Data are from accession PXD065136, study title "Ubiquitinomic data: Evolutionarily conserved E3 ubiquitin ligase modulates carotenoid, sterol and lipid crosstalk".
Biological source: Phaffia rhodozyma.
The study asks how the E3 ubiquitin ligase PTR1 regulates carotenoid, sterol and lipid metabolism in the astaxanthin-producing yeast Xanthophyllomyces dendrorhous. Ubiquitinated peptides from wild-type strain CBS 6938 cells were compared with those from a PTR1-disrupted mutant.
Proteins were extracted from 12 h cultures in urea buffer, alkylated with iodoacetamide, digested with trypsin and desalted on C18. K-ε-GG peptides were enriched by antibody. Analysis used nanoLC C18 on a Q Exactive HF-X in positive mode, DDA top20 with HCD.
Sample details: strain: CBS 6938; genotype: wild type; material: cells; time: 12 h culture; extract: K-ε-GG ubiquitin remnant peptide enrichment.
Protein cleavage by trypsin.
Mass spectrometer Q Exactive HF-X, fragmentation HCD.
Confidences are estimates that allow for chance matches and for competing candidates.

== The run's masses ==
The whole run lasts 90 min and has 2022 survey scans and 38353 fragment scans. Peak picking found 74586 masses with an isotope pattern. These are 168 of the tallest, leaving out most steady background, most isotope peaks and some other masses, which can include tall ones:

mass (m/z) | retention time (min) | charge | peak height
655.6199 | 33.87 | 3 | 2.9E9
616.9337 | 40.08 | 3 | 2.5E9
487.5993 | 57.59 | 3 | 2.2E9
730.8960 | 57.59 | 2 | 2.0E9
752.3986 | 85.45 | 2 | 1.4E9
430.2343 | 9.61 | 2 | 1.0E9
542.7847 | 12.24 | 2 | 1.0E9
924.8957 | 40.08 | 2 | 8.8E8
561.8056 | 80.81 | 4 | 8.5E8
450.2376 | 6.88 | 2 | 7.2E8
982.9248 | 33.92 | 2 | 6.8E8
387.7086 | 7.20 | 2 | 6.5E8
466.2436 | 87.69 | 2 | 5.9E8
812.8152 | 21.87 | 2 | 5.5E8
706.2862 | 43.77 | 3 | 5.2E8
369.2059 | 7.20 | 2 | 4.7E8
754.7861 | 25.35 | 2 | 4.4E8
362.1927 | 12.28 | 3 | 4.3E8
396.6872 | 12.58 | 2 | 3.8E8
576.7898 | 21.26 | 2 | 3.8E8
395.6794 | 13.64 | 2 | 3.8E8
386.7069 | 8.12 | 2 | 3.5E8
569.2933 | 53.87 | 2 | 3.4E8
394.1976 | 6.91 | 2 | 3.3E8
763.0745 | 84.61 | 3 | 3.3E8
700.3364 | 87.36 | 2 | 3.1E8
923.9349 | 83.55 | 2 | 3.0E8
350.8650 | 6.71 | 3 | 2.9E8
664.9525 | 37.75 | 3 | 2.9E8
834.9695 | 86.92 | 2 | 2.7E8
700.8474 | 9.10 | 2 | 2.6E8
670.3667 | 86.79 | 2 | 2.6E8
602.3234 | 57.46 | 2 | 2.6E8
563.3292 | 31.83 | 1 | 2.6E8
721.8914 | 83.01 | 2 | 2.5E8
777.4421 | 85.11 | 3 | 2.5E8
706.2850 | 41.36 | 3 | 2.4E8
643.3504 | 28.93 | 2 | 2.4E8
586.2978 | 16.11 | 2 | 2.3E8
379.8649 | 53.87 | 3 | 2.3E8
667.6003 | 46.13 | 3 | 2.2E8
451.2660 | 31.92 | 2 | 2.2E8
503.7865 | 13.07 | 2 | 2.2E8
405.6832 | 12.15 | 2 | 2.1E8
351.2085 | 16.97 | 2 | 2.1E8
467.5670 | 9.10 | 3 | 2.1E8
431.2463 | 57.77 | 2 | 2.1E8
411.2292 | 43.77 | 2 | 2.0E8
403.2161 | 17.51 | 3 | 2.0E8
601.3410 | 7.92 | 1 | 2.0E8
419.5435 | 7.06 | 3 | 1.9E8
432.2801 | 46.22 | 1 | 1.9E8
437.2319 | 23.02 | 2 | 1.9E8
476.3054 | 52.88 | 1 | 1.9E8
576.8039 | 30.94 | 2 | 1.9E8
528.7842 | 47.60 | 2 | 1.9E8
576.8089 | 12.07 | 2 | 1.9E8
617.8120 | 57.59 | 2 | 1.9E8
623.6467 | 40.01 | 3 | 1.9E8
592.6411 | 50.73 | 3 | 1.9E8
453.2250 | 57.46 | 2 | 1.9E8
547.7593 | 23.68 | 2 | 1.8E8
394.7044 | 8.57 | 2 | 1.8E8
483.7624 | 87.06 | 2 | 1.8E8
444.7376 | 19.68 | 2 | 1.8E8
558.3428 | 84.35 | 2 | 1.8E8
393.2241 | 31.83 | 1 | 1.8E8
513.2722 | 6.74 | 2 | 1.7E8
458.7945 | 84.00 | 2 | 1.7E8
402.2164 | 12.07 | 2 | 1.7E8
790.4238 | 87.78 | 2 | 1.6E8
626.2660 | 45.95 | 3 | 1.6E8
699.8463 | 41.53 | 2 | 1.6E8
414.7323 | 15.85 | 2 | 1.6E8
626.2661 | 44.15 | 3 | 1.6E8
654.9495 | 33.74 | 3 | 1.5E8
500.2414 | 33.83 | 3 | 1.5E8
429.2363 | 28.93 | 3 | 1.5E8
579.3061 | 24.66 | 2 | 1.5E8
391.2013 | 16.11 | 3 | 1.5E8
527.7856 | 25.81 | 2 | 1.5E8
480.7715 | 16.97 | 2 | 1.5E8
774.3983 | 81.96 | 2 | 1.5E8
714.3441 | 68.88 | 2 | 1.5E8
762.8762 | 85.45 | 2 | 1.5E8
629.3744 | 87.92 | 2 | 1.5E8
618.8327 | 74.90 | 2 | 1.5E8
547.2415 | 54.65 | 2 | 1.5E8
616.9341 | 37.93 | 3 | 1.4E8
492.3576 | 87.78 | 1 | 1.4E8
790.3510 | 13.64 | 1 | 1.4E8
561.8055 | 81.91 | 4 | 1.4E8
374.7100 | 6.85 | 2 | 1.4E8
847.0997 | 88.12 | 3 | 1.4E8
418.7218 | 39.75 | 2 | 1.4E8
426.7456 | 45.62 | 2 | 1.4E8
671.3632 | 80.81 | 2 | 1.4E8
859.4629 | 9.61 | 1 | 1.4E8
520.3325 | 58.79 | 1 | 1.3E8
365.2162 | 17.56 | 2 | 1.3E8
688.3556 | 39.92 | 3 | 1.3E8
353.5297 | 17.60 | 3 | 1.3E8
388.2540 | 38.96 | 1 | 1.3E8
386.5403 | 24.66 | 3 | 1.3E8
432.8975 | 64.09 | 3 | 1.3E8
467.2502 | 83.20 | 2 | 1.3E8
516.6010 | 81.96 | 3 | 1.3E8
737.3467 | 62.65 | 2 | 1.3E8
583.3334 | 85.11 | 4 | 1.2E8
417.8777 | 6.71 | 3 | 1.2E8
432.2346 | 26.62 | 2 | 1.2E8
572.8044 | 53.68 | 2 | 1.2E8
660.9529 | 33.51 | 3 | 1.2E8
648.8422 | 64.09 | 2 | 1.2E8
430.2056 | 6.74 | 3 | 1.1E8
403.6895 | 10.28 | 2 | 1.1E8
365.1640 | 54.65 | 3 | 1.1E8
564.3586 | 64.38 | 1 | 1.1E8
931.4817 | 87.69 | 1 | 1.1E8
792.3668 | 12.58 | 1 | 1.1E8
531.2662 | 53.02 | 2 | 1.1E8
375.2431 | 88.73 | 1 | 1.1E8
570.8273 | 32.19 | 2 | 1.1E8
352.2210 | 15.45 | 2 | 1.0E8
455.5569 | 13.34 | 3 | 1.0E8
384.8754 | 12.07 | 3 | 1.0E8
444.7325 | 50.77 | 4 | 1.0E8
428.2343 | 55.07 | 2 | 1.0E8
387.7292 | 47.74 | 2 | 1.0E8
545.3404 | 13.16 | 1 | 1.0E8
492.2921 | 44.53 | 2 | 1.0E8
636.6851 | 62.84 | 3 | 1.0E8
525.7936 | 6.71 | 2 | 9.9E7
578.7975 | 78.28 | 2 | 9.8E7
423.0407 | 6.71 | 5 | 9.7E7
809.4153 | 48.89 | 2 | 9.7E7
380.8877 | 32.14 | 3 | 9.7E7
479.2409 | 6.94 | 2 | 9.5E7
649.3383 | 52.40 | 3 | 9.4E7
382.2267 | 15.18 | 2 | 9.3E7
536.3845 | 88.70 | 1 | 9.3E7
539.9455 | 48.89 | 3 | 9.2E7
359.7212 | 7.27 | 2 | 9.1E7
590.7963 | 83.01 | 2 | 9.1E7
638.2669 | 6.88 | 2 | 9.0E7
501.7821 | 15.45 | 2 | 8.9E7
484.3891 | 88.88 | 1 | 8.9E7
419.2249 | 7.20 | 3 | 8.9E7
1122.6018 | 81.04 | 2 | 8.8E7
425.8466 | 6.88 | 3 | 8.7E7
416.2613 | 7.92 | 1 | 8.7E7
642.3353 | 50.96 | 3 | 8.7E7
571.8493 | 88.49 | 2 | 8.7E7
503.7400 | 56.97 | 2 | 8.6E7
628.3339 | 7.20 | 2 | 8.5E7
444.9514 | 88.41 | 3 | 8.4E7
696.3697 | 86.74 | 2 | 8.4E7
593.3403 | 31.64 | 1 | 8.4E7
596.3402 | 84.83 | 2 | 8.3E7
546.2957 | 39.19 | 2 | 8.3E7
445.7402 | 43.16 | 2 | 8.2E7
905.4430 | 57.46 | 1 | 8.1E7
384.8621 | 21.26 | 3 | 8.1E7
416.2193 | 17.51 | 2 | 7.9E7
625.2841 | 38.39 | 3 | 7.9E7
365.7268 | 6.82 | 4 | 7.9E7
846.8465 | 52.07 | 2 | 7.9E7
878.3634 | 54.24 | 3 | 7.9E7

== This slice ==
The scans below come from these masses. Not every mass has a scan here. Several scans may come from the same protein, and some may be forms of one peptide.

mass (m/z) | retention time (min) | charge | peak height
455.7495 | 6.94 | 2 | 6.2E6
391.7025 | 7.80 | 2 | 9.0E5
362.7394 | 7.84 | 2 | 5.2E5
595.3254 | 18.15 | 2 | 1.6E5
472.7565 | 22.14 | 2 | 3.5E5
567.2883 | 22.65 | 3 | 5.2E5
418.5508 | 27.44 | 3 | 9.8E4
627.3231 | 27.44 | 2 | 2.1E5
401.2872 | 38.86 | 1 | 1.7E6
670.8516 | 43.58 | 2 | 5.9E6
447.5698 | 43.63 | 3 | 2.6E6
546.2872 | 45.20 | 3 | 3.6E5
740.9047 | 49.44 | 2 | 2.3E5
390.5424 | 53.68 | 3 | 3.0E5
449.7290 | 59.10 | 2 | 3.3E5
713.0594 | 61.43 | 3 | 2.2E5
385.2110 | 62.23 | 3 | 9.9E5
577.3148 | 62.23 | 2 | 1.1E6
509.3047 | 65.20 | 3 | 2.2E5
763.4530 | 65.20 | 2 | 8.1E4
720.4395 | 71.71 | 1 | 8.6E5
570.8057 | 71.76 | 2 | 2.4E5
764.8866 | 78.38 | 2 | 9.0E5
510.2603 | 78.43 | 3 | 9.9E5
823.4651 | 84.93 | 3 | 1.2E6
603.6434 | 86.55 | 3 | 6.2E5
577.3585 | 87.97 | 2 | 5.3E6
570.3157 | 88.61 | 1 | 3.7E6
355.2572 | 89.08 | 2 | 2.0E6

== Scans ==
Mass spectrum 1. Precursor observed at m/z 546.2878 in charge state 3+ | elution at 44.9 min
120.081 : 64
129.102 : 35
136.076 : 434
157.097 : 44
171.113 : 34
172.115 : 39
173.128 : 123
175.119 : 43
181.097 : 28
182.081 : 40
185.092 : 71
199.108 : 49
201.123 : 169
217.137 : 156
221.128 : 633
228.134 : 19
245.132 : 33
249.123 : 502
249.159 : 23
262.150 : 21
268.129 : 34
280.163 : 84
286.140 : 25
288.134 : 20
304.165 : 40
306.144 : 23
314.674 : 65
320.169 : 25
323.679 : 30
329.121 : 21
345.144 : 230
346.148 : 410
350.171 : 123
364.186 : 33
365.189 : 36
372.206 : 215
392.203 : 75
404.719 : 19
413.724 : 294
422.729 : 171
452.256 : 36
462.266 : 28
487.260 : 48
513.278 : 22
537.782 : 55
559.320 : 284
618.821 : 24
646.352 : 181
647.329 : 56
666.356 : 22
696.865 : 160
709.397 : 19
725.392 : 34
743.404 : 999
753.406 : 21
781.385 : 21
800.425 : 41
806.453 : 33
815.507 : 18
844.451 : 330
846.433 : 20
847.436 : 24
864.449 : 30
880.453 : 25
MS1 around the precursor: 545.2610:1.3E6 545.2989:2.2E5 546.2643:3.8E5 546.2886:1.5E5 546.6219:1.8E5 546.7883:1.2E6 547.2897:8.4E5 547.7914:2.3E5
Fragment annotation: immonium F = 120.081, y1 = 175.119, a2 = 217.137, b2 = 245.132, y2 = 262.150, y9^2 = 618.821, y10^2 = 647.329, y5 = 666.356, y11^2 = 696.865, y12^2 = 753.406, y6 = 781.385, y7 = 880.453
Suggested sequence: MIVGNK(gg)VDKEFSR, very likely
From: Ras-domain-containing protein (A0A0F7SW24, Phaffia rhodozyma)
Likely also present: TFTPSPSLSR (2+), giving b2 = 249.123, b3 = 350.171, y4 = 462.266, y5 = 559.320, y6 = 646.352, y7 = 743.404, y8 = 844.451

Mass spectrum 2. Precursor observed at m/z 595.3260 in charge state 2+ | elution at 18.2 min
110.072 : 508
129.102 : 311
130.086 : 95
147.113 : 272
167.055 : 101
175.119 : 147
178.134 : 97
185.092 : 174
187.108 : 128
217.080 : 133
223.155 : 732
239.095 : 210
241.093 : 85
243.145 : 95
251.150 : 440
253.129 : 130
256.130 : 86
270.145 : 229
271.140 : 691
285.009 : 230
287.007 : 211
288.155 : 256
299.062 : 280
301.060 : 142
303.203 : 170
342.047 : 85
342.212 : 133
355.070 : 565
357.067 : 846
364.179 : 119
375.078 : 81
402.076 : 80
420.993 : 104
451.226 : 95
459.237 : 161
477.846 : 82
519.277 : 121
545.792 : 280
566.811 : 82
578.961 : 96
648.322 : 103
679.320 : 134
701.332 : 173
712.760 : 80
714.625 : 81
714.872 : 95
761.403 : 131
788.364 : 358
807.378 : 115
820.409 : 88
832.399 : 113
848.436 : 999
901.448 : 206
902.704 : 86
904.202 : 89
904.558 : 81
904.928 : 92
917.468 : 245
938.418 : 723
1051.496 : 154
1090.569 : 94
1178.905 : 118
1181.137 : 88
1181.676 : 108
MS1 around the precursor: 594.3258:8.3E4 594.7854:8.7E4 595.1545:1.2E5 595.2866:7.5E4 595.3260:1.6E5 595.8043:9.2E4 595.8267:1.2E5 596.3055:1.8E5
Fragment annotation: y1-H2O = 129.102, y1-NH3 = 130.086, y1 = 147.113, y3 = 303.203, b2 = 342.212, y5 = 519.277, y9^2 = 545.792, y6 = 648.322, y7 = 761.403, y8 = 848.436, y9 = 1090.569
Suggested sequence: VK(gg)SIESEGVK, near certain
From: Ras-domain-containing protein (A0A0F7SW24, Phaffia rhodozyma)
Likely also present: SSILSSSHSAGR (2+), giving y1 = 175.119, b3 = 288.155, y7 = 701.332, y8 = 788.364, y9 = 901.448

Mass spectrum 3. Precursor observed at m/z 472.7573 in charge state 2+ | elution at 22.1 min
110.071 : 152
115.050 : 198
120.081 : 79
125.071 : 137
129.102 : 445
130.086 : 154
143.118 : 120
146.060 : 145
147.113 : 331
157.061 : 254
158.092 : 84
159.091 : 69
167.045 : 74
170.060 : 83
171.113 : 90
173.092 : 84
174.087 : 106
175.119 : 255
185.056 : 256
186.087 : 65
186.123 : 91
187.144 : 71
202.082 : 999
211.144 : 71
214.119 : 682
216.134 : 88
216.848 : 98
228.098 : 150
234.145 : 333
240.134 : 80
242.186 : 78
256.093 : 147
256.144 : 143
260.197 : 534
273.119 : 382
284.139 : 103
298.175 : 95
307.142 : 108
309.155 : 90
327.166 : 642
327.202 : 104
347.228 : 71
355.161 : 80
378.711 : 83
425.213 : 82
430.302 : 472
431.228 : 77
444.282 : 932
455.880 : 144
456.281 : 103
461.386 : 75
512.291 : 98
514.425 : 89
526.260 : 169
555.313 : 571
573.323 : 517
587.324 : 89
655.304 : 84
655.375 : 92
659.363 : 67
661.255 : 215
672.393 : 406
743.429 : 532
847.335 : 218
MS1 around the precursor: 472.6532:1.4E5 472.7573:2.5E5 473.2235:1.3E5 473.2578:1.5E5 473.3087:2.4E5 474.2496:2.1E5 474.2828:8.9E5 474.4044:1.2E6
Fragment annotation: y1-H2O = 129.102, y1-NH3 = 130.086, internal AV-CO = 143.118, y1 = 147.113, internal NA-CO = 158.092, internal AV = 171.113, a2 = 174.087, b2-NH3 = 185.056, internal NA = 186.087, b2 = 202.082, internal PL = 211.144, y2-H2O = 216.134, y2 = 234.145, b3-NH3 = 256.093, b3 = 273.119, internal PLS = 298.175, y3 = 347.228, b4-NH3 = 355.161, y4 = 444.282, y5-H2O = 555.313, y5 = 573.323, y6 = 672.393, y7 = 743.429
Suggested sequence: SNAVEPLSK, near certain
From: V-type proton ATPase subunit (A0A0F7SYP6, Phaffia rhodozyma)

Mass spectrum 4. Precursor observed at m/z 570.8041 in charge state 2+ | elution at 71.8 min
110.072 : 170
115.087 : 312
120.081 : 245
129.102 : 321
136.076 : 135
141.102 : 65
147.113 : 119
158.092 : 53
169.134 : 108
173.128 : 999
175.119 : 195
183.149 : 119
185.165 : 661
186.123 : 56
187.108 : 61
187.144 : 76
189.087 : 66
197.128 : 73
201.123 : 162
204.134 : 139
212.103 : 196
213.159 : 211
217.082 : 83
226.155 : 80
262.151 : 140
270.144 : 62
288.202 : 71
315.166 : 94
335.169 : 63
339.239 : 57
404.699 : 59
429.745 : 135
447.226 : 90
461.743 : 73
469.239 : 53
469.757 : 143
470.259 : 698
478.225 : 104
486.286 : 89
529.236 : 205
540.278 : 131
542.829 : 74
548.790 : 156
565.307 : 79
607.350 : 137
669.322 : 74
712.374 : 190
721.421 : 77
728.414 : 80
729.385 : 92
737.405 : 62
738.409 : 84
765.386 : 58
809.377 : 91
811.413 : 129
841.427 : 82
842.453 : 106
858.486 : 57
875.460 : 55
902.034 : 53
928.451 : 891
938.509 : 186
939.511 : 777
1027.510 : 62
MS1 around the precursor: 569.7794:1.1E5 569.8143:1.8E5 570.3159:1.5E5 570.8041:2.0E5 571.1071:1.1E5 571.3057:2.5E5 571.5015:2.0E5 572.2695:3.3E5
Fragment annotation: immonium F = 120.081, immonium Y = 136.076, y1-NH3 = 158.092, y1 = 175.119, a2 = 185.165, b2 = 213.159, y2 = 288.202, y4 = 565.307, y5 = 712.374, y6 = 841.427, y7 = 928.451, y8 = 1027.510
Suggested sequence: LVSEFNYIR, near certain
From: V-type proton ATPase subunit (A0A0F7SYP6, Phaffia rhodozyma)

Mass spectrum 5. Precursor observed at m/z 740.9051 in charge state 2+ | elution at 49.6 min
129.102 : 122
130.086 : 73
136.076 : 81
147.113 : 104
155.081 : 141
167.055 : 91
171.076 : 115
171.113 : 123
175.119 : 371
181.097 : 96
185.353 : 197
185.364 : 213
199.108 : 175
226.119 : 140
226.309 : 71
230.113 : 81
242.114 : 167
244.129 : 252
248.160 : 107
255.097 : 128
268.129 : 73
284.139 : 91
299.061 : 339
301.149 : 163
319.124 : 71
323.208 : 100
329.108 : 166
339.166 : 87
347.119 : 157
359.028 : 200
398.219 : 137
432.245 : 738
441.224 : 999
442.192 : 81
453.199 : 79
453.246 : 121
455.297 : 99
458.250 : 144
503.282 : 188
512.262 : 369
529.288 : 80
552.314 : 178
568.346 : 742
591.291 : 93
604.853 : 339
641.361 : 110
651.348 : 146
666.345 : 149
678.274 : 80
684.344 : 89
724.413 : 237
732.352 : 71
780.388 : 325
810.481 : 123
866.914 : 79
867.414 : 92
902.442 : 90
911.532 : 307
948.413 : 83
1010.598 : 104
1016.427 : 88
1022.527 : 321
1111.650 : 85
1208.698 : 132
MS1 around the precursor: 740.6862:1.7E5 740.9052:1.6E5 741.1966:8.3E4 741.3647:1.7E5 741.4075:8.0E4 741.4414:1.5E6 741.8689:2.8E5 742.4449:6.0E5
Fragment annotation: y1-H2O = 129.102, y1-NH3 = 130.086, y1 = 147.113, b2-H2O = 255.097, b4-H2O = 453.199, y5 = 568.346, y10^2 = 604.853, y6 = 810.481, y7 = 911.532, y8 = 1010.598, y9 = 1111.650, y10 = 1208.698
Suggested sequence: (ac)-TEPTVTK(gg)PPNLK, near certain
From: Ras-domain-containing protein (A0A0F7SW24, Phaffia rhodozyma)

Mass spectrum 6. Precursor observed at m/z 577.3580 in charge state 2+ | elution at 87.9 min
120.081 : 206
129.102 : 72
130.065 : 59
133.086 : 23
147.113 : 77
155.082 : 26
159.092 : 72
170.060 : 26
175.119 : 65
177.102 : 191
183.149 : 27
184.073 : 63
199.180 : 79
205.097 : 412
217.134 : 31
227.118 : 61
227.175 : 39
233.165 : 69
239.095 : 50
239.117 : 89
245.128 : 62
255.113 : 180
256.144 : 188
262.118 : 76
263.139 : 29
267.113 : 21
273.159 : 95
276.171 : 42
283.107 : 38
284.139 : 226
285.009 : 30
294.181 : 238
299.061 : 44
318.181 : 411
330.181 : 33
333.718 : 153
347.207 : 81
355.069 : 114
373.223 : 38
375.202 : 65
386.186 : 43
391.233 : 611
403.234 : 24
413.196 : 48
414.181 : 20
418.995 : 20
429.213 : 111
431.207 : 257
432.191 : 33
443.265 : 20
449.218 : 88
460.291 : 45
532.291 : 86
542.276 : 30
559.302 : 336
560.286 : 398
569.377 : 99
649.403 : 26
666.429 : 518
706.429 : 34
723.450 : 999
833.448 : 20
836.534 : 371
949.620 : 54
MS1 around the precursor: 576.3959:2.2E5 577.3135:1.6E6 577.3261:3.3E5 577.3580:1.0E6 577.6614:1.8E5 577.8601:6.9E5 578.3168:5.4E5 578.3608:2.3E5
Fragment annotation: immonium F = 120.081, internal GP = 155.082, y1 = 175.119, a2 = 177.102, internal LL-CO = 199.180, b2 = 205.097, internal LL = 227.175, b3 = 318.181, y6^2 = 333.718, y5 = 569.377, y6-NH3 = 649.403, y6 = 666.429, y7-NH3 = 706.429, y7 = 723.450, y8 = 836.534, y9 = 949.620
Suggested sequence: GFLLGPPLALR, near certain
From: adenine phosphoribosyltransferase (A0A0F7SIL2, Phaffia rhodozyma)

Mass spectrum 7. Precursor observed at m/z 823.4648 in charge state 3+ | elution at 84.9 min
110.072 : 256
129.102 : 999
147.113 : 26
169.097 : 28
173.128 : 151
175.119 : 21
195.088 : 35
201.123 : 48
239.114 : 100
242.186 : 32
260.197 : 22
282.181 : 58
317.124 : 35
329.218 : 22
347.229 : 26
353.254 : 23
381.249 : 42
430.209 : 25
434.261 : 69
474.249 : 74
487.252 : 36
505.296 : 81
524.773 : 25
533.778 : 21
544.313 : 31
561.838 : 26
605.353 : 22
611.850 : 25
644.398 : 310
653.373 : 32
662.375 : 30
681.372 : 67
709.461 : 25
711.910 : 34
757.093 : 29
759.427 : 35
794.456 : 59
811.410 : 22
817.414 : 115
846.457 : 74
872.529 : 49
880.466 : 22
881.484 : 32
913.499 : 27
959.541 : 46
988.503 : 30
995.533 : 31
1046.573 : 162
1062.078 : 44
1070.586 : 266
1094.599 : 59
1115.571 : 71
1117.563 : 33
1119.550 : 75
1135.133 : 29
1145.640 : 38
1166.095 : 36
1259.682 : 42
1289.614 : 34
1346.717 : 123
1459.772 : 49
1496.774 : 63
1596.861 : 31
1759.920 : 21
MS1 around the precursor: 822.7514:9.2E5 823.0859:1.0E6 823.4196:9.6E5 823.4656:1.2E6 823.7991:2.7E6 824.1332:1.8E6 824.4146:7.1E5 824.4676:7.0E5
Fragment annotation: immonium H = 110.072, y1-H2O = 129.102, y1 = 147.113, internal PA = 169.097, a2 = 173.128, b2 = 201.123, y2-H2O = 242.186, y2 = 260.197, internal PAL = 282.181, b3 = 329.218, y3 = 347.229, internal PALV = 381.249, y4 = 434.261, b9^2 = 505.296, internal PALVY = 544.313, b10^2 = 561.838, b11^2 = 605.353, y6 = 644.398, b12-H2O^2 = 653.373, b12^2 = 662.375, internal PALVYH = 681.372, b7 = 709.461, b13^2 = 711.910, y7 = 759.427, y22^3 = 794.456, y8 = 846.457, b8 = 872.529, y16^2 = 880.466, y9 = 959.541, y10 = 1046.573, y20-NH3^2 = 1062.078, y20^2 = 1070.586, y11 = 1145.640, y12 = 1259.682, y13 = 1346.717, y15 = 1596.861, y16 = 1759.920
Suggested sequence: SLKPALVYHLSNVSLSDPISSLK, near certain
From: Ubiquitin domain (A0A0F7SS98, Phaffia rhodozyma)

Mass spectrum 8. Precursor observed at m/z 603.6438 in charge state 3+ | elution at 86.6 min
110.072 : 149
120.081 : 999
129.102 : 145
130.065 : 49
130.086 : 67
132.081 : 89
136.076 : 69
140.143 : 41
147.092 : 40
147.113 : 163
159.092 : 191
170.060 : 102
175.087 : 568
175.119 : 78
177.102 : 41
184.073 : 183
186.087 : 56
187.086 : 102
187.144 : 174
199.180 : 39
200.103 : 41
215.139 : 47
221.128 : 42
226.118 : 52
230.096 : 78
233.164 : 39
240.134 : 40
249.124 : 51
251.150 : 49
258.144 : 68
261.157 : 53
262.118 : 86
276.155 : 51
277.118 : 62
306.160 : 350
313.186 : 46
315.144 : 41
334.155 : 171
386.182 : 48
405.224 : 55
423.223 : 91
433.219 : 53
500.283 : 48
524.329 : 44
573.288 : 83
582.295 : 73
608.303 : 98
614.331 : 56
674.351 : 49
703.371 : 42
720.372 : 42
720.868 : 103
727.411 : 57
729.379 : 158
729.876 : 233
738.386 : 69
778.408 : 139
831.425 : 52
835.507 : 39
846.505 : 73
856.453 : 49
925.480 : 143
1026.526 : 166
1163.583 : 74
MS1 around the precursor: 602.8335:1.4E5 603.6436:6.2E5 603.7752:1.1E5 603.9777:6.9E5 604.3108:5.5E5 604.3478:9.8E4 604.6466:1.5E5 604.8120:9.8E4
Fragment annotation: immonium H = 110.072, immonium F = 120.081, y1-H2O = 129.102, y1-NH3 = 130.086, y1 = 147.113, immonium W = 159.092, internal GQ = 186.087, internal QA = 200.103, internal TF-CO = 221.128, internal TF = 249.124, internal LH = 251.150, y2-H2O = 258.144, y2 = 276.155, internal FE = 277.118, a2 = 306.160, internal QAL = 313.186, internal WQ = 315.144, b2 = 334.155, internal WQA = 386.182, y3 = 423.223, y10-H2O^2 = 573.288, y10^2 = 582.295, y5 = 608.303, y12^2 = 674.351, y6-H2O = 703.371, y13-H2O^2 = 729.379, y13-NH3^2 = 729.876, y13^2 = 738.386, y7 = 778.408, y14^2 = 831.425, y8 = 925.480, y9 = 1026.526, y10 = 1163.583
Suggested sequence: FWQALHTFGLGQFEK, near certain
From: Ubiquitin domain (A0A0F7SS98, Phaffia rhodozyma)

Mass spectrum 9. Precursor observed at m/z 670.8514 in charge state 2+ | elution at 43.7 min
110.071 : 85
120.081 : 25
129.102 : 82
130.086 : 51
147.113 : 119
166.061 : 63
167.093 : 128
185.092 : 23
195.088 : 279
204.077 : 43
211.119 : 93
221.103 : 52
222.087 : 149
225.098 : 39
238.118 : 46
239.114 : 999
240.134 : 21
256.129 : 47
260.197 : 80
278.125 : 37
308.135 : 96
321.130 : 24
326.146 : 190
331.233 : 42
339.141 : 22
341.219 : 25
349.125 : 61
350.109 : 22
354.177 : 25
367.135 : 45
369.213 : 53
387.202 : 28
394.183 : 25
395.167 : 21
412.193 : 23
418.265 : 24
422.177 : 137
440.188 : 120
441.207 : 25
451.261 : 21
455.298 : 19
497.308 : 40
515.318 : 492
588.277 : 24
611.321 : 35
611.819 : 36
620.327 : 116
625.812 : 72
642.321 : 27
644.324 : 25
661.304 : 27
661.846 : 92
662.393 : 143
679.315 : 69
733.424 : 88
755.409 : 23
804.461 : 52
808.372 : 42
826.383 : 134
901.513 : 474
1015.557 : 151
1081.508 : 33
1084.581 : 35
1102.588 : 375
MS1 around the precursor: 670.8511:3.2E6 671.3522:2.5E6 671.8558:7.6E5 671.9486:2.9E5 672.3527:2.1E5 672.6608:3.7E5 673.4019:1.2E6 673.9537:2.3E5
Fragment annotation: immonium H = 110.071, immonium F = 120.081, y1-H2O = 129.102, y1-NH3 = 130.086, y1 = 147.113, internal PS = 185.092, a2 = 211.119, b2-H2O = 221.103, internal HS = 225.098, internal PSA-H2O = 238.118, b2 = 239.114, internal PAA = 240.134, internal PSA = 256.129, y2 = 260.197, b3-H2O = 308.135, internal HSN-H2O = 321.130, b3 = 326.146, y3 = 331.233, internal HSN = 339.141, internal NPAA = 354.177, internal PSAL = 369.213, internal PAAF = 387.202, a4 = 412.193, y4 = 418.265, b4-H2O = 422.177, b4 = 440.188, y9^2 = 451.261, y5-H2O = 497.308, y5 = 515.318, y12-H2O^2 = 611.321, y12-NH3^2 = 611.819, y12^2 = 620.327, b7-H2O = 661.304, prec-H2O^2 = 661.846, y6 = 662.393, b7 = 679.315, y7 = 733.424, y8 = 804.461, b8-H2O = 808.372, b8 = 826.383, y9 = 901.513, y10 = 1015.557, b11 = 1081.508, y11-H2O = 1084.581, y11 = 1102.588
Suggested sequence: THSNPAAFPSALK, near certain
From: DNA-directed RNA polymerase subunit (A0A0F7SFB2, Phaffia rhodozyma)

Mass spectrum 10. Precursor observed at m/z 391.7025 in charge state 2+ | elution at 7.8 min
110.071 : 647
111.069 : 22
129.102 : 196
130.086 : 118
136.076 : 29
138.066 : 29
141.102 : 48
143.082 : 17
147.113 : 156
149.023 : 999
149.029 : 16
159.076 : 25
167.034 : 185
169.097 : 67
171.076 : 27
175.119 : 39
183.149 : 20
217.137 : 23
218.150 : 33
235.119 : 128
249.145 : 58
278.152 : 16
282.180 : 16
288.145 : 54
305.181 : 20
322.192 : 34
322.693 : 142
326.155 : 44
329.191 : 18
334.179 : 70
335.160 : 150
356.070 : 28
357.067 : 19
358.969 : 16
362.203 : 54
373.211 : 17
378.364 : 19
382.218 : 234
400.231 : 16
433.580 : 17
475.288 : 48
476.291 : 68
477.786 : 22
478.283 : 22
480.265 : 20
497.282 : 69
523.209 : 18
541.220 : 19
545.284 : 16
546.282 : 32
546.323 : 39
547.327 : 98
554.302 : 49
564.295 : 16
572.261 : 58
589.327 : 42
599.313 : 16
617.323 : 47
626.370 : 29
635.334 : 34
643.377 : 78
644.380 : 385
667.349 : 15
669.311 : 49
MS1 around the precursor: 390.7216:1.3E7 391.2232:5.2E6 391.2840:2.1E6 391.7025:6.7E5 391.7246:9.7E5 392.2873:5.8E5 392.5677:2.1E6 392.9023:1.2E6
Fragment annotation: immonium H = 110.071, y1-H2O = 129.102, y1-NH3 = 130.086, y1 = 147.113, a2 = 183.149, y6^2 = 335.160, internal PGAC(cam)H = 523.209, y5 = 572.261, y6 = 669.311
Suggested sequence: LPGAC(cam)HK, very likely
From: adenine phosphoribosyltransferase (A0A0F7SIL2, Phaffia rhodozyma)
Likely also present: HPAIGSAK (2+), giving y2 = 218.150, b2 = 235.119, y3 = 305.181, y4 = 362.203, y5 = 475.288, y6 = 546.323, y7 = 643.377

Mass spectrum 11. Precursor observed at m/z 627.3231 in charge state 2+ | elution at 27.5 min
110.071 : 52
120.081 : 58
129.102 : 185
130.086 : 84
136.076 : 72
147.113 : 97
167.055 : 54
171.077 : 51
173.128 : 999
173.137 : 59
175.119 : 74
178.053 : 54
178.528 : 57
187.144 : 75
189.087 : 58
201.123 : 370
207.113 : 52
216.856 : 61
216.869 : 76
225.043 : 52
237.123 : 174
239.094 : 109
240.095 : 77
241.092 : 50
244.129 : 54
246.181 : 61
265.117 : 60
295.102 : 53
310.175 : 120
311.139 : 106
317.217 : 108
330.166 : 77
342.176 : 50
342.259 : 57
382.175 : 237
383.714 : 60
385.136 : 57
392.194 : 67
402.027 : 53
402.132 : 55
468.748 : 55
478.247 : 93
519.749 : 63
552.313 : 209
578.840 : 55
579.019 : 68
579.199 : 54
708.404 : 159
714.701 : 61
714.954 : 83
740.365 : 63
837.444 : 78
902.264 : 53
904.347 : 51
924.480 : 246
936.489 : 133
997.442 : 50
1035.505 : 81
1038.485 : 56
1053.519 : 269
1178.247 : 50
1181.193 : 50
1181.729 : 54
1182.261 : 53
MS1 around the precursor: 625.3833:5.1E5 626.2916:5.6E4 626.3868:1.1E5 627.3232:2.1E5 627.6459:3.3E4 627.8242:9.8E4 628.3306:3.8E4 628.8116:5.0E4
Fragment annotation: y1-H2O = 129.102, y1-NH3 = 130.086, immonium Y = 136.076, y1 = 147.113, a2 = 173.128, b2 = 201.123, y2 = 310.175, b3 = 330.166, y3 = 552.313, y5 = 708.404, y6 = 837.444, y7 = 924.480, y8-H2O = 1035.505, y8 = 1053.519
Suggested sequence: SIESEGVK(gg)YK, near certain
From: Ras-domain-containing protein (A0A0F7SW24, Phaffia rhodozyma)

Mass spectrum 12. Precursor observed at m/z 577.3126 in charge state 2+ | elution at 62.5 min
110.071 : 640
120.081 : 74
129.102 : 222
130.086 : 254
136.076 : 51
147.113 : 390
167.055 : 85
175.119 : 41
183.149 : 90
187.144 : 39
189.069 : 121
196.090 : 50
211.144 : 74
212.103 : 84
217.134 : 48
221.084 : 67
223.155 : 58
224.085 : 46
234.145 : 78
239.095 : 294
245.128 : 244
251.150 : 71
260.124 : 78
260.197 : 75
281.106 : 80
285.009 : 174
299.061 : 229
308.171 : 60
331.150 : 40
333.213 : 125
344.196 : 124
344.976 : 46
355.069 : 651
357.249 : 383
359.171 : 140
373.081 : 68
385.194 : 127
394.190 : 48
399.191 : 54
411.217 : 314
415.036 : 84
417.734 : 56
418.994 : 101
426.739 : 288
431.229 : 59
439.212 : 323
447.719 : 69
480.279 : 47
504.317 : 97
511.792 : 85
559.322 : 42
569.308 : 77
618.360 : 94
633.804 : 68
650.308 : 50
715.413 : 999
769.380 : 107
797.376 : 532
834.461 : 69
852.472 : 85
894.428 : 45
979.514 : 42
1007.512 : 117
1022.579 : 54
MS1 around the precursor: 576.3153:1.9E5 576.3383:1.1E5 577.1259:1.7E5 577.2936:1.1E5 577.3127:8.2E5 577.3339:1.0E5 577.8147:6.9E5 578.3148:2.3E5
Fragment annotation: immonium H = 110.071, immonium F = 120.081, y1-H2O = 129.102, y1-NH3 = 130.086, y1 = 147.113, internal PI-CO = 183.149, b2 = 189.069, internal PI = 211.144, internal PN = 212.103, internal FP-CO = 217.134, internal LH-CO = 223.155, internal FP = 245.128, internal LH = 251.150, y2 = 260.197, internal GLH = 308.171, y3 = 357.249, internal PNF = 359.171, b7^2 = 399.191, a4 = 411.217, y7^2 = 426.739, b4 = 439.212, b8^2 = 447.719, y4 = 504.317, y9^2 = 511.792, internal PNFPI = 569.308, y5 = 618.360, b6 = 650.308, y6 = 715.413, a7 = 769.380, b7 = 797.376, y7 = 852.472, b8 = 894.428, a9 = 979.514, b9 = 1007.512, y9 = 1022.579
Suggested sequence: MGLHPNFPIK, near certain
From: adenine phosphoribosyltransferase (A0A0F7SIL2, Phaffia rhodozyma)

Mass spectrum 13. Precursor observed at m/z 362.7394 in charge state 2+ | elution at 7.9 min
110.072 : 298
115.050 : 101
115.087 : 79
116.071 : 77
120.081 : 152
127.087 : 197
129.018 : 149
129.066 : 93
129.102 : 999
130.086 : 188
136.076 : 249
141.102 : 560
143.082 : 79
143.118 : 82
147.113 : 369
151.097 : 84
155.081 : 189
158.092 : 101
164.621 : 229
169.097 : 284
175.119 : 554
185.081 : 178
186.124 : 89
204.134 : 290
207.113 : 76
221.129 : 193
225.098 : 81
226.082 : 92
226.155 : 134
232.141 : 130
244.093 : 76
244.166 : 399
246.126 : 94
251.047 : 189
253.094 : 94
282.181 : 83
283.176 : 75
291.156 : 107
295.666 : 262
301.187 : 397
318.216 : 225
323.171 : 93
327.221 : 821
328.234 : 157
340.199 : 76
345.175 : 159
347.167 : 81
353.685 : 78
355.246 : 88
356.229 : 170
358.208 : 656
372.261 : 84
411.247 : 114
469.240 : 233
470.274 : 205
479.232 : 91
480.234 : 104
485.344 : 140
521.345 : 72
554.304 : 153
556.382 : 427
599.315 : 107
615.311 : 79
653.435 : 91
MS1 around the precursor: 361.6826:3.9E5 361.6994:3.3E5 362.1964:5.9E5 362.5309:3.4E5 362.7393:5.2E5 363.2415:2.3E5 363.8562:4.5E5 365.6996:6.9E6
Fragment annotation: y1-H2O = 129.102, y1-NH3 = 130.086, a2 = 141.102, y1 = 147.113, b2 = 169.097, y2-H2O = 226.155, y2 = 244.166, internal PAI = 282.181, y6^2 = 327.221, y3 = 372.261, y4 = 485.344, y5 = 556.382, y6 = 653.435
Suggested sequence: APAIKPK, near certain
From: DNA-directed RNA polymerase subunit (A0A0F7SFB2, Phaffia rhodozyma)

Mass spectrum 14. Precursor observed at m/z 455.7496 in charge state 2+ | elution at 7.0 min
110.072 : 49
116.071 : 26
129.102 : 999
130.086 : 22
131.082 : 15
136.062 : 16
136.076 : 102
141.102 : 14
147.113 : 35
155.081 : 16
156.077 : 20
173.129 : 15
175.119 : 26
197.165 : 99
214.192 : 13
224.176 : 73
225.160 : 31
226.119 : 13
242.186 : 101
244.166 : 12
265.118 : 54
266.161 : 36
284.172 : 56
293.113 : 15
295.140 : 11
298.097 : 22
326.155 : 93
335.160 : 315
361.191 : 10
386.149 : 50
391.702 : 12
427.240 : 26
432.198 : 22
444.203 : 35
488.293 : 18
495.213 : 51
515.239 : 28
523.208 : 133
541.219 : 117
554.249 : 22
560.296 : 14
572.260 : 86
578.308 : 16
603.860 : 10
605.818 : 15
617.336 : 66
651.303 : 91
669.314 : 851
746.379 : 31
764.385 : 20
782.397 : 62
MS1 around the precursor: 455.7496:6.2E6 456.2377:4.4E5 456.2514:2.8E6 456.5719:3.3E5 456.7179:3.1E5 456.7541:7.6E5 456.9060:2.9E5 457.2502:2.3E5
Against scan 10, the neutral mass is about 128.09 Da heavier. Recurring here: that scan's y1, y5, y6 and y6^2.
Fragment annotation: immonium H = 110.072, y1-H2O = 129.102, y1-NH3 = 130.086, y1 = 147.113, internal PG = 155.081, a2 = 214.192, b2-H2O = 224.176, b2-NH3 = 225.160, internal PGA = 226.119, b2 = 242.186, y2-H2O = 266.161, y2 = 284.172, internal C(cam)H = 298.097, y6^2 = 335.160, internal PGAC(cam) = 386.149, y7^2 = 391.702, y3 = 444.203, y4 = 515.239, internal PGAC(cam)H = 523.208, y5 = 572.260, y6 = 669.314, b7-H2O = 746.379, b7 = 764.385, y7 = 782.397
Suggested sequence: KLPGAC(cam)HK, near certain
From: adenine phosphoribosyltransferase (A0A0F7SIL2, Phaffia rhodozyma)

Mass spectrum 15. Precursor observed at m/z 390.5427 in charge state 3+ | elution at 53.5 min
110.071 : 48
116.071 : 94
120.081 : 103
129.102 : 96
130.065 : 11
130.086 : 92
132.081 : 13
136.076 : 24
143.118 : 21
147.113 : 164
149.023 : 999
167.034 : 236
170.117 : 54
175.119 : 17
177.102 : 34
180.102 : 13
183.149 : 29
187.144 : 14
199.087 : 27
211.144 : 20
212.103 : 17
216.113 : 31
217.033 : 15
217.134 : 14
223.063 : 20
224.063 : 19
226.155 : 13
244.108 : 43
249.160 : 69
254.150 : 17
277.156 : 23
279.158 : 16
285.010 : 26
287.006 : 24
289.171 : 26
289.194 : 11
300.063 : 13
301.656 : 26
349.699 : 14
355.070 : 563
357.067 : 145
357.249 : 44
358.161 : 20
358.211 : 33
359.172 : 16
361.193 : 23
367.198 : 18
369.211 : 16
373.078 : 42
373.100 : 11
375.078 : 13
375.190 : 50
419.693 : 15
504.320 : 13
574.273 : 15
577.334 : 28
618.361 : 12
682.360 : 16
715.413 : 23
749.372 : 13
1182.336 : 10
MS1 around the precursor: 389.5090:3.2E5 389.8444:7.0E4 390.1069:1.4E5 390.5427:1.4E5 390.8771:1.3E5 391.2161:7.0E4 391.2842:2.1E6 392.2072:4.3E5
Against scan 12, the neutral mass is about 16.00 Da heavier. The peaks in common include that scan's y1, y3, y4, y5 and y6.
Fragment annotation: immonium H = 110.071, immonium F = 120.081, y1-H2O = 129.102, y1-NH3 = 130.086, y1 = 147.113, b3-CH4SO = 254.150, y6-NH3^2 = 349.699, y3 = 357.249, y6^2 = 358.211, prec-CH4SO^3 = 369.211, y4 = 504.320, y5 = 618.361, y6 = 715.413, b7-CH4SO = 749.372
Suggested sequence: M(ox)GLHPNFPIK, very likely
From: adenine phosphoribosyltransferase (A0A0F7SIL2, Phaffia rhodozyma)

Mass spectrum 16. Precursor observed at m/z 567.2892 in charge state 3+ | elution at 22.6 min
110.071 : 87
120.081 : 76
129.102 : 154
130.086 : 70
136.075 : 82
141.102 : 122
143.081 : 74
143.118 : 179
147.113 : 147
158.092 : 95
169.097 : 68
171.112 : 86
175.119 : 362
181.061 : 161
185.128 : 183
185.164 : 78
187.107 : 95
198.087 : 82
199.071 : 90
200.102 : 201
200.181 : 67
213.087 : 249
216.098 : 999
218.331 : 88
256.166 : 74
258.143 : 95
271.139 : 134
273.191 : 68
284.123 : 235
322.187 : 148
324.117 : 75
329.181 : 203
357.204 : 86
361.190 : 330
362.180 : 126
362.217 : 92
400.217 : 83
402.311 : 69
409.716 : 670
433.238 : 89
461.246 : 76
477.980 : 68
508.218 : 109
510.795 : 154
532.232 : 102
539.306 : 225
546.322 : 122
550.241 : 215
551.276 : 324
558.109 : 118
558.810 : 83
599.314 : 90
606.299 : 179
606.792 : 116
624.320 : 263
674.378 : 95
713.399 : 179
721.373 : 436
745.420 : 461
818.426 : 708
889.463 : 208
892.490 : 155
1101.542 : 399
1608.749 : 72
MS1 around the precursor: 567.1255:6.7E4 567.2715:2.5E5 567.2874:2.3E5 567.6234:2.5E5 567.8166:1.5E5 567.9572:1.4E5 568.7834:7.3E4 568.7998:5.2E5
Fragment annotation: immonium H = 110.071, internal AP-CO = 141.102, internal AA = 143.081, y1-NH3 = 158.092, internal AP = 169.097, y1 = 175.119, internal LA = 185.128, b2-H2O = 198.087, b2-NH3 = 199.071, internal AQ = 200.102, internal PD = 213.087, b2 = 216.098, internal LAA = 256.166, internal AAQ = 271.139, internal PDA = 284.123, b3 = 329.181, y6^2 = 361.190, b4 = 400.217, y7^2 = 409.716, y10^2 = 551.276, b6 = 599.314, y11-NH3^2 = 606.792, y5 = 624.320, y6 = 721.373, y7 = 818.426, y8 = 889.463, y10 = 1101.542
Suggested sequence: SQLAAQPDAPPPSHQR, near certain
From: Ubiquitin domain (A0A0F7SS98, Phaffia rhodozyma)

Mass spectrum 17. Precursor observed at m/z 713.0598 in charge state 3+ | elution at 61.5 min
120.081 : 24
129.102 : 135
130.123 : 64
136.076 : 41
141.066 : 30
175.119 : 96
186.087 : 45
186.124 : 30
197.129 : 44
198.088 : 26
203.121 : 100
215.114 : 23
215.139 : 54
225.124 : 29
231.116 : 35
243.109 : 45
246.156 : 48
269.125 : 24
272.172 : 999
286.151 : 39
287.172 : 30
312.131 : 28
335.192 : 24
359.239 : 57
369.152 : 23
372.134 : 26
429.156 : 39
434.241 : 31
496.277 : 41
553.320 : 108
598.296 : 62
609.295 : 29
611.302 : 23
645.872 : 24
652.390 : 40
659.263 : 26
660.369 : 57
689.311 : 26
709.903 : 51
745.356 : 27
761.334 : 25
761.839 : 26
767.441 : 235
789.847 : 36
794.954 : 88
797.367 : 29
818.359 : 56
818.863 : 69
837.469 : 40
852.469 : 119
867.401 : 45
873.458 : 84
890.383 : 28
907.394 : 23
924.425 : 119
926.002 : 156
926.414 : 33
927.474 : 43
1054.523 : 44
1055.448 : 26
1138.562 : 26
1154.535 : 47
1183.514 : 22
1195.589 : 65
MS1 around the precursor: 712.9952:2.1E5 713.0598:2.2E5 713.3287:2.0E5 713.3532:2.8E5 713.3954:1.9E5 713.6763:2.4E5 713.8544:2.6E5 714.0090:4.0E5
Fragment annotation: immonium F = 120.081, b2-H2O = 141.066, y1 = 175.119, y2-NH3 = 215.114, b3 = 287.172, b4 = 434.241, y12^2 = 645.872, y18^3 = 660.369, y13^2 = 709.903, y15^2 = 794.954, y16^2 = 852.469, y17^2 = 926.002
Suggested sequence: TGKFDGIQVVSHNVGLRPGR, very likely
From: D-aspartate oxidase (A0A0F7SW68, Phaffia rhodozyma)
Likely also present: MVGPNC(cam)PGIIDPR (2+), giving b2 = 231.116, y2 = 272.172, b6 = 659.263, y7 = 767.441, y8 = 927.474, y10 = 1138.562, b11 = 1154.535, y11 = 1195.589

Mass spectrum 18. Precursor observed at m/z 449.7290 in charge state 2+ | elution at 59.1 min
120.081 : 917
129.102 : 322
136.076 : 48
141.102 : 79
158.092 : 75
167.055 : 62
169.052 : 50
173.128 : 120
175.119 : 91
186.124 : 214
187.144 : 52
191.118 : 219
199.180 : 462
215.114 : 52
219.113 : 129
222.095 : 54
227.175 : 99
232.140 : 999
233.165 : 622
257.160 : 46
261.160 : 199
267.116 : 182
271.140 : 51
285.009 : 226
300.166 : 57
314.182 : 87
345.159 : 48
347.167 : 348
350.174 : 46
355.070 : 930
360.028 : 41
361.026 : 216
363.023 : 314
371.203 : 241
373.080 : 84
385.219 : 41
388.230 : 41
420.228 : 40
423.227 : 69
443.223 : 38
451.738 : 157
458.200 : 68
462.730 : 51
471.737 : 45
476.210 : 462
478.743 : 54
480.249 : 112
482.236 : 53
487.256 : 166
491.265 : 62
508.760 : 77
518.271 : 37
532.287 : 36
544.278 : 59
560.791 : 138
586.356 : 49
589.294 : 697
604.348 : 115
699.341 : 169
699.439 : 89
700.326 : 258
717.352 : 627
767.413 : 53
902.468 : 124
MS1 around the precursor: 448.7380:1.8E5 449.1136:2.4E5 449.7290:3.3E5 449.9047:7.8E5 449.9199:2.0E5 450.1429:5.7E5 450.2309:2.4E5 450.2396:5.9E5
Fragment annotation: y1-H2O = 129.102, immonium Y = 136.076, a2 = 267.116, y3 = 420.228, y4 = 491.265, y5 = 604.348, y6 = 767.413
Suggested sequence: MYLAC(cam)LK, very likely
From: Putative cytochrome c oxidase, subunit COX19 (A0A0F7SNE6, Phaffia rhodozyma)
Likely also present: LIFAGKQLEDGR (3+), giving y1 = 175.119, b2 = 227.175, y2 = 232.140, y3 = 347.167, y4 = 476.210, y5 = 589.294, y6 = 717.352, y8 = 902.468

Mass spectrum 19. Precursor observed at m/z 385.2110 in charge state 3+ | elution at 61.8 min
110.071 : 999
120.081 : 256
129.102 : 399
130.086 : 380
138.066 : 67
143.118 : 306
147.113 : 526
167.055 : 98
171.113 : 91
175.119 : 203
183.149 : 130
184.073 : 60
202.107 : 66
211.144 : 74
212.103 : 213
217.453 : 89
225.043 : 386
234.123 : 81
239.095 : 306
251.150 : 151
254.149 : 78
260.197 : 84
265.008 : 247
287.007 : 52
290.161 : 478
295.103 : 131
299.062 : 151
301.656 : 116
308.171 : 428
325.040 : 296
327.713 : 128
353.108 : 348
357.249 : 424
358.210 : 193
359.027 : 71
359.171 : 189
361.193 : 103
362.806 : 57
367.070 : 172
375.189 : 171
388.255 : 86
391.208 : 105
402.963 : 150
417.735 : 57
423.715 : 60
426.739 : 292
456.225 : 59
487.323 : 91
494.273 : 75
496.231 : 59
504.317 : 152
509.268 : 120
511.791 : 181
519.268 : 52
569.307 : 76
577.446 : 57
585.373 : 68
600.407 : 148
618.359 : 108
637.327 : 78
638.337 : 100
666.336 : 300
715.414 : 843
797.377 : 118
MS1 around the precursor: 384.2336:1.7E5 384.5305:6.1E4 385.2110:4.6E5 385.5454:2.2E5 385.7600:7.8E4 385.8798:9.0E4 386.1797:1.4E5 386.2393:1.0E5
The same neutral mass as scan 12, in a different charge state. Recurring here: scan 12's y1, y2, y3, y4, y5, y6, y7^2 and y9^2.
Fragment annotation: immonium H = 110.071, immonium F = 120.081, y1-H2O = 129.102, y1-NH3 = 130.086, y1 = 147.113, y2 = 260.197, internal GLH = 308.171, y3 = 357.249, y6^2 = 358.210, internal PNF = 359.171, y7^2 = 426.739, internal PNFP = 456.225, internal HPNF = 496.231, y4 = 504.317, y9^2 = 511.791, internal PNFPI = 569.307, y5 = 618.359, y6 = 715.414, b7 = 797.377
Suggested sequence: MGLHPNFPIK, near certain
From: adenine phosphoribosyltransferase (A0A0F7SIL2, Phaffia rhodozyma)

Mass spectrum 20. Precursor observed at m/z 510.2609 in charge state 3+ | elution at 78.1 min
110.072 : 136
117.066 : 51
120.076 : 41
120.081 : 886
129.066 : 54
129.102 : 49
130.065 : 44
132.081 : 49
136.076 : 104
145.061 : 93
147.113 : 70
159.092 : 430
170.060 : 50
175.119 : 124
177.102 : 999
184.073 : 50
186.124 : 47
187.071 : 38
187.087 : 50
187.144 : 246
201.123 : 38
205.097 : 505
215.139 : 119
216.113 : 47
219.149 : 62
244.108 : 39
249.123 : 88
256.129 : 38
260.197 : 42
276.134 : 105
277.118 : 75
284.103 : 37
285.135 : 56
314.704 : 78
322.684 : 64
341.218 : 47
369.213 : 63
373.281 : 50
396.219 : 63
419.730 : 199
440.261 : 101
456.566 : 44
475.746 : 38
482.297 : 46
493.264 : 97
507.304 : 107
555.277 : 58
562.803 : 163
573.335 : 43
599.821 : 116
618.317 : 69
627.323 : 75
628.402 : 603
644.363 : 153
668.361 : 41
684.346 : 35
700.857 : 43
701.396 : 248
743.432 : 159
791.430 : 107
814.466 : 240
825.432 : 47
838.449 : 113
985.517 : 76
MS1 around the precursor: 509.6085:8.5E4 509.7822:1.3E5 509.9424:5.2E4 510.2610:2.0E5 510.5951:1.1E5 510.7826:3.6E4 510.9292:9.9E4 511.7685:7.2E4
Fragment annotation: immonium H = 110.072, a2 = 117.066, immonium F = 120.081, b2 = 145.061, immonium W = 159.092, y1 = 175.119, y8^2 = 419.730, y9^2 = 493.264, y5 = 573.335, y11^2 = 599.821, y12-NH3^2 = 684.346, y7 = 701.396, y8 = 838.449, y9 = 985.517
Suggested sequence: SGWNVFHGAGEVIR, near certain
From: Uncharacterized protein (A0A0F7SKN7, Phaffia rhodozyma)
Likely also present: GFADPSALLK (2+), giving y1 = 147.113, b2 = 205.097, y2 = 260.197, b3 = 276.134, y3 = 373.281, y6 = 628.402, y7 = 743.432, y8 = 814.466

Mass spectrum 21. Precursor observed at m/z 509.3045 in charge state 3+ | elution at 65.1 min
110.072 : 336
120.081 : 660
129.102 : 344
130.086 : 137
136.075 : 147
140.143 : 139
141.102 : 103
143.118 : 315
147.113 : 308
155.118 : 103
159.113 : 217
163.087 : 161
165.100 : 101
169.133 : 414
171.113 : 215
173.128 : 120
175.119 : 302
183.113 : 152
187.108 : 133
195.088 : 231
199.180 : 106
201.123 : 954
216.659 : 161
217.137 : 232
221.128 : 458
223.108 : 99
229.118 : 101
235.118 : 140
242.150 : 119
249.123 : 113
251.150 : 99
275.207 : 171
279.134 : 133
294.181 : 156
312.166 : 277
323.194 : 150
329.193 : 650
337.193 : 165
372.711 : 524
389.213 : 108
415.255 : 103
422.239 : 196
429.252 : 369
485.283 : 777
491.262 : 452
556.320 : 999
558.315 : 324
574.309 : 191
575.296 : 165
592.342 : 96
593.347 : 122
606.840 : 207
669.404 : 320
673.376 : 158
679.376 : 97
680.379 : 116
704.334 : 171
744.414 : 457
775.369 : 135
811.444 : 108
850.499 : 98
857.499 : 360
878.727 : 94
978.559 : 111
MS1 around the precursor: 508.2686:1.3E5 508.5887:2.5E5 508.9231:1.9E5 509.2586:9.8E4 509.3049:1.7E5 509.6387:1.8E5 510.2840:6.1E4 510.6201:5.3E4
Fragment annotation: immonium H = 110.072, internal VA-CO = 143.118, a2 = 159.113, y3^2 = 165.100, internal VA = 171.113, y1 = 175.119, b2 = 187.108, internal LAG = 242.150, internal LH = 251.150, y3-NH3 = 312.166, y3 = 329.193, b6^2 = 337.193, b7^2 = 372.711, b8^2 = 429.252, y5 = 485.283, y6 = 556.320, b5 = 574.309, y7 = 669.404, b6 = 673.376, b7 = 744.414, b8 = 857.499
Suggested sequence: SVLHHVALLAGVPGR, near certain
From: Transcription regulator HTH, APSES-type DNA-binding domain (A0A0F7SHW4, Phaffia rhodozyma)

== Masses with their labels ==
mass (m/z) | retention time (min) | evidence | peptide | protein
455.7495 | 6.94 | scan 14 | KLPGAC(cam)HK | adenine phosphoribosyltransferase (A0A0F7SIL2)
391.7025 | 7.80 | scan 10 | LPGAC(cam)HK | adenine phosphoribosyltransferase (A0A0F7SIL2)
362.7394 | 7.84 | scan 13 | APAIKPK | DNA-directed RNA polymerase subunit (A0A0F7SFB2)
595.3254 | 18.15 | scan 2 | VK(gg)SIESEGVK | Ras-domain-containing protein (A0A0F7SW24)
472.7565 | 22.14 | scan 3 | SNAVEPLSK | V-type proton ATPase subunit (A0A0F7SYP6)
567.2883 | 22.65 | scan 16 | SQLAAQPDAPPPSHQR | Ubiquitin domain (A0A0F7SS98)
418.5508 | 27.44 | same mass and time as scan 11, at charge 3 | SIESEGVK(gg)YK | Ras-domain-containing protein (A0A0F7SW24)
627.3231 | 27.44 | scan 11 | SIESEGVK(gg)YK | Ras-domain-containing protein (A0A0F7SW24)
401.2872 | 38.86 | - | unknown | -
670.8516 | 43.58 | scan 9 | THSNPAAFPSALK | DNA-directed RNA polymerase subunit (A0A0F7SFB2)
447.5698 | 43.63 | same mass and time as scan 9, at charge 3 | THSNPAAFPSALK | DNA-directed RNA polymerase subunit (A0A0F7SFB2)
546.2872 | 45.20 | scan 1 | MIVGNK(gg)VDKEFSR | Ras-domain-containing protein (A0A0F7SW24)
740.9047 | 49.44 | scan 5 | (ac)-TEPTVTK(gg)PPNLK | Ras-domain-containing protein (A0A0F7SW24)
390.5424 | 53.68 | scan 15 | M(ox)GLHPNFPIK | adenine phosphoribosyltransferase (A0A0F7SIL2)
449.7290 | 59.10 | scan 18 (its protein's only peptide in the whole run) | MYLAC(cam)LK | Putative cytochrome c oxidase, subunit COX19 (A0A0F7SNE6) (rests on one peptide)
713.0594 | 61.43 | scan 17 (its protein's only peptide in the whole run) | TGKFDGIQVVSHNVGLRPGR | D-aspartate oxidase (A0A0F7SW68) (rests on one peptide)
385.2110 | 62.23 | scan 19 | MGLHPNFPIK | adenine phosphoribosyltransferase (A0A0F7SIL2)
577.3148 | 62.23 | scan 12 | MGLHPNFPIK | adenine phosphoribosyltransferase (A0A0F7SIL2)
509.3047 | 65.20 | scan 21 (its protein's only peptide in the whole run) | SVLHHVALLAGVPGR | Transcription regulator HTH, APSES-type DNA-binding domain (A0A0F7SHW4) (rests on one peptide)
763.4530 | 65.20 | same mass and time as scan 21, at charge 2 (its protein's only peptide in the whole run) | SVLHHVALLAGVPGR | Transcription regulator HTH, APSES-type DNA-binding domain (A0A0F7SHW4) (rests on one peptide)
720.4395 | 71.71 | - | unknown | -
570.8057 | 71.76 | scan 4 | LVSEFNYIR | V-type proton ATPase subunit (A0A0F7SYP6)
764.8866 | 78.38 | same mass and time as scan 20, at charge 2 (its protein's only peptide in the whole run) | SGWNVFHGAGEVIR | Uncharacterized protein (A0A0F7SKN7) (rests on one peptide)
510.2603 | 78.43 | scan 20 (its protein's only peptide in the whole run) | SGWNVFHGAGEVIR | Uncharacterized protein (A0A0F7SKN7) (rests on one peptide)
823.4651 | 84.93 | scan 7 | SLKPALVYHLSNVSLSDPISSLK | Ubiquitin domain (A0A0F7SS98)
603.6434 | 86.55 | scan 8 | FWQALHTFGLGQFEK | Ubiquitin domain (A0A0F7SS98)
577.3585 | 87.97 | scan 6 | GFLLGPPLALR | adenine phosphoribosyltransferase (A0A0F7SIL2)
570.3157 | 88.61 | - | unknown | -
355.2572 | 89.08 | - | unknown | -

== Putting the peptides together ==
- Scans 1, 2, 5 and 11: 4 peptides of Ras-domain-containing protein (A0A0F7SW24, Phaffia rhodozyma). These scans cover residues 2-13, 52-63 and 122-134 of its 220 residues.
- Scans 3 and 4: 2 peptides of V-type proton ATPase subunit (A0A0F7SYP6, Phaffia rhodozyma). These scans cover residues 75-92 of its 354 residues.
- Scans 6, 10, 12, 14, 15 and 19: 4 peptides of adenine phosphoribosyltransferase (A0A0F7SIL2, Phaffia rhodozyma). These scans cover residues 28-37, 88-98 and 111-118 of its 200 residues.
- Scans 7, 8 and 16: 3 peptides of Ubiquitin domain (A0A0F7SS98, Phaffia rhodozyma). These scans cover residues 72-110 and 220-234 of its 276 residues.
- Scans 9 and 13: 2 peptides of DNA-directed RNA polymerase subunit (A0A0F7SFB2, Phaffia rhodozyma). These scans cover residues 2-8 and 55-67 of its 131 residues.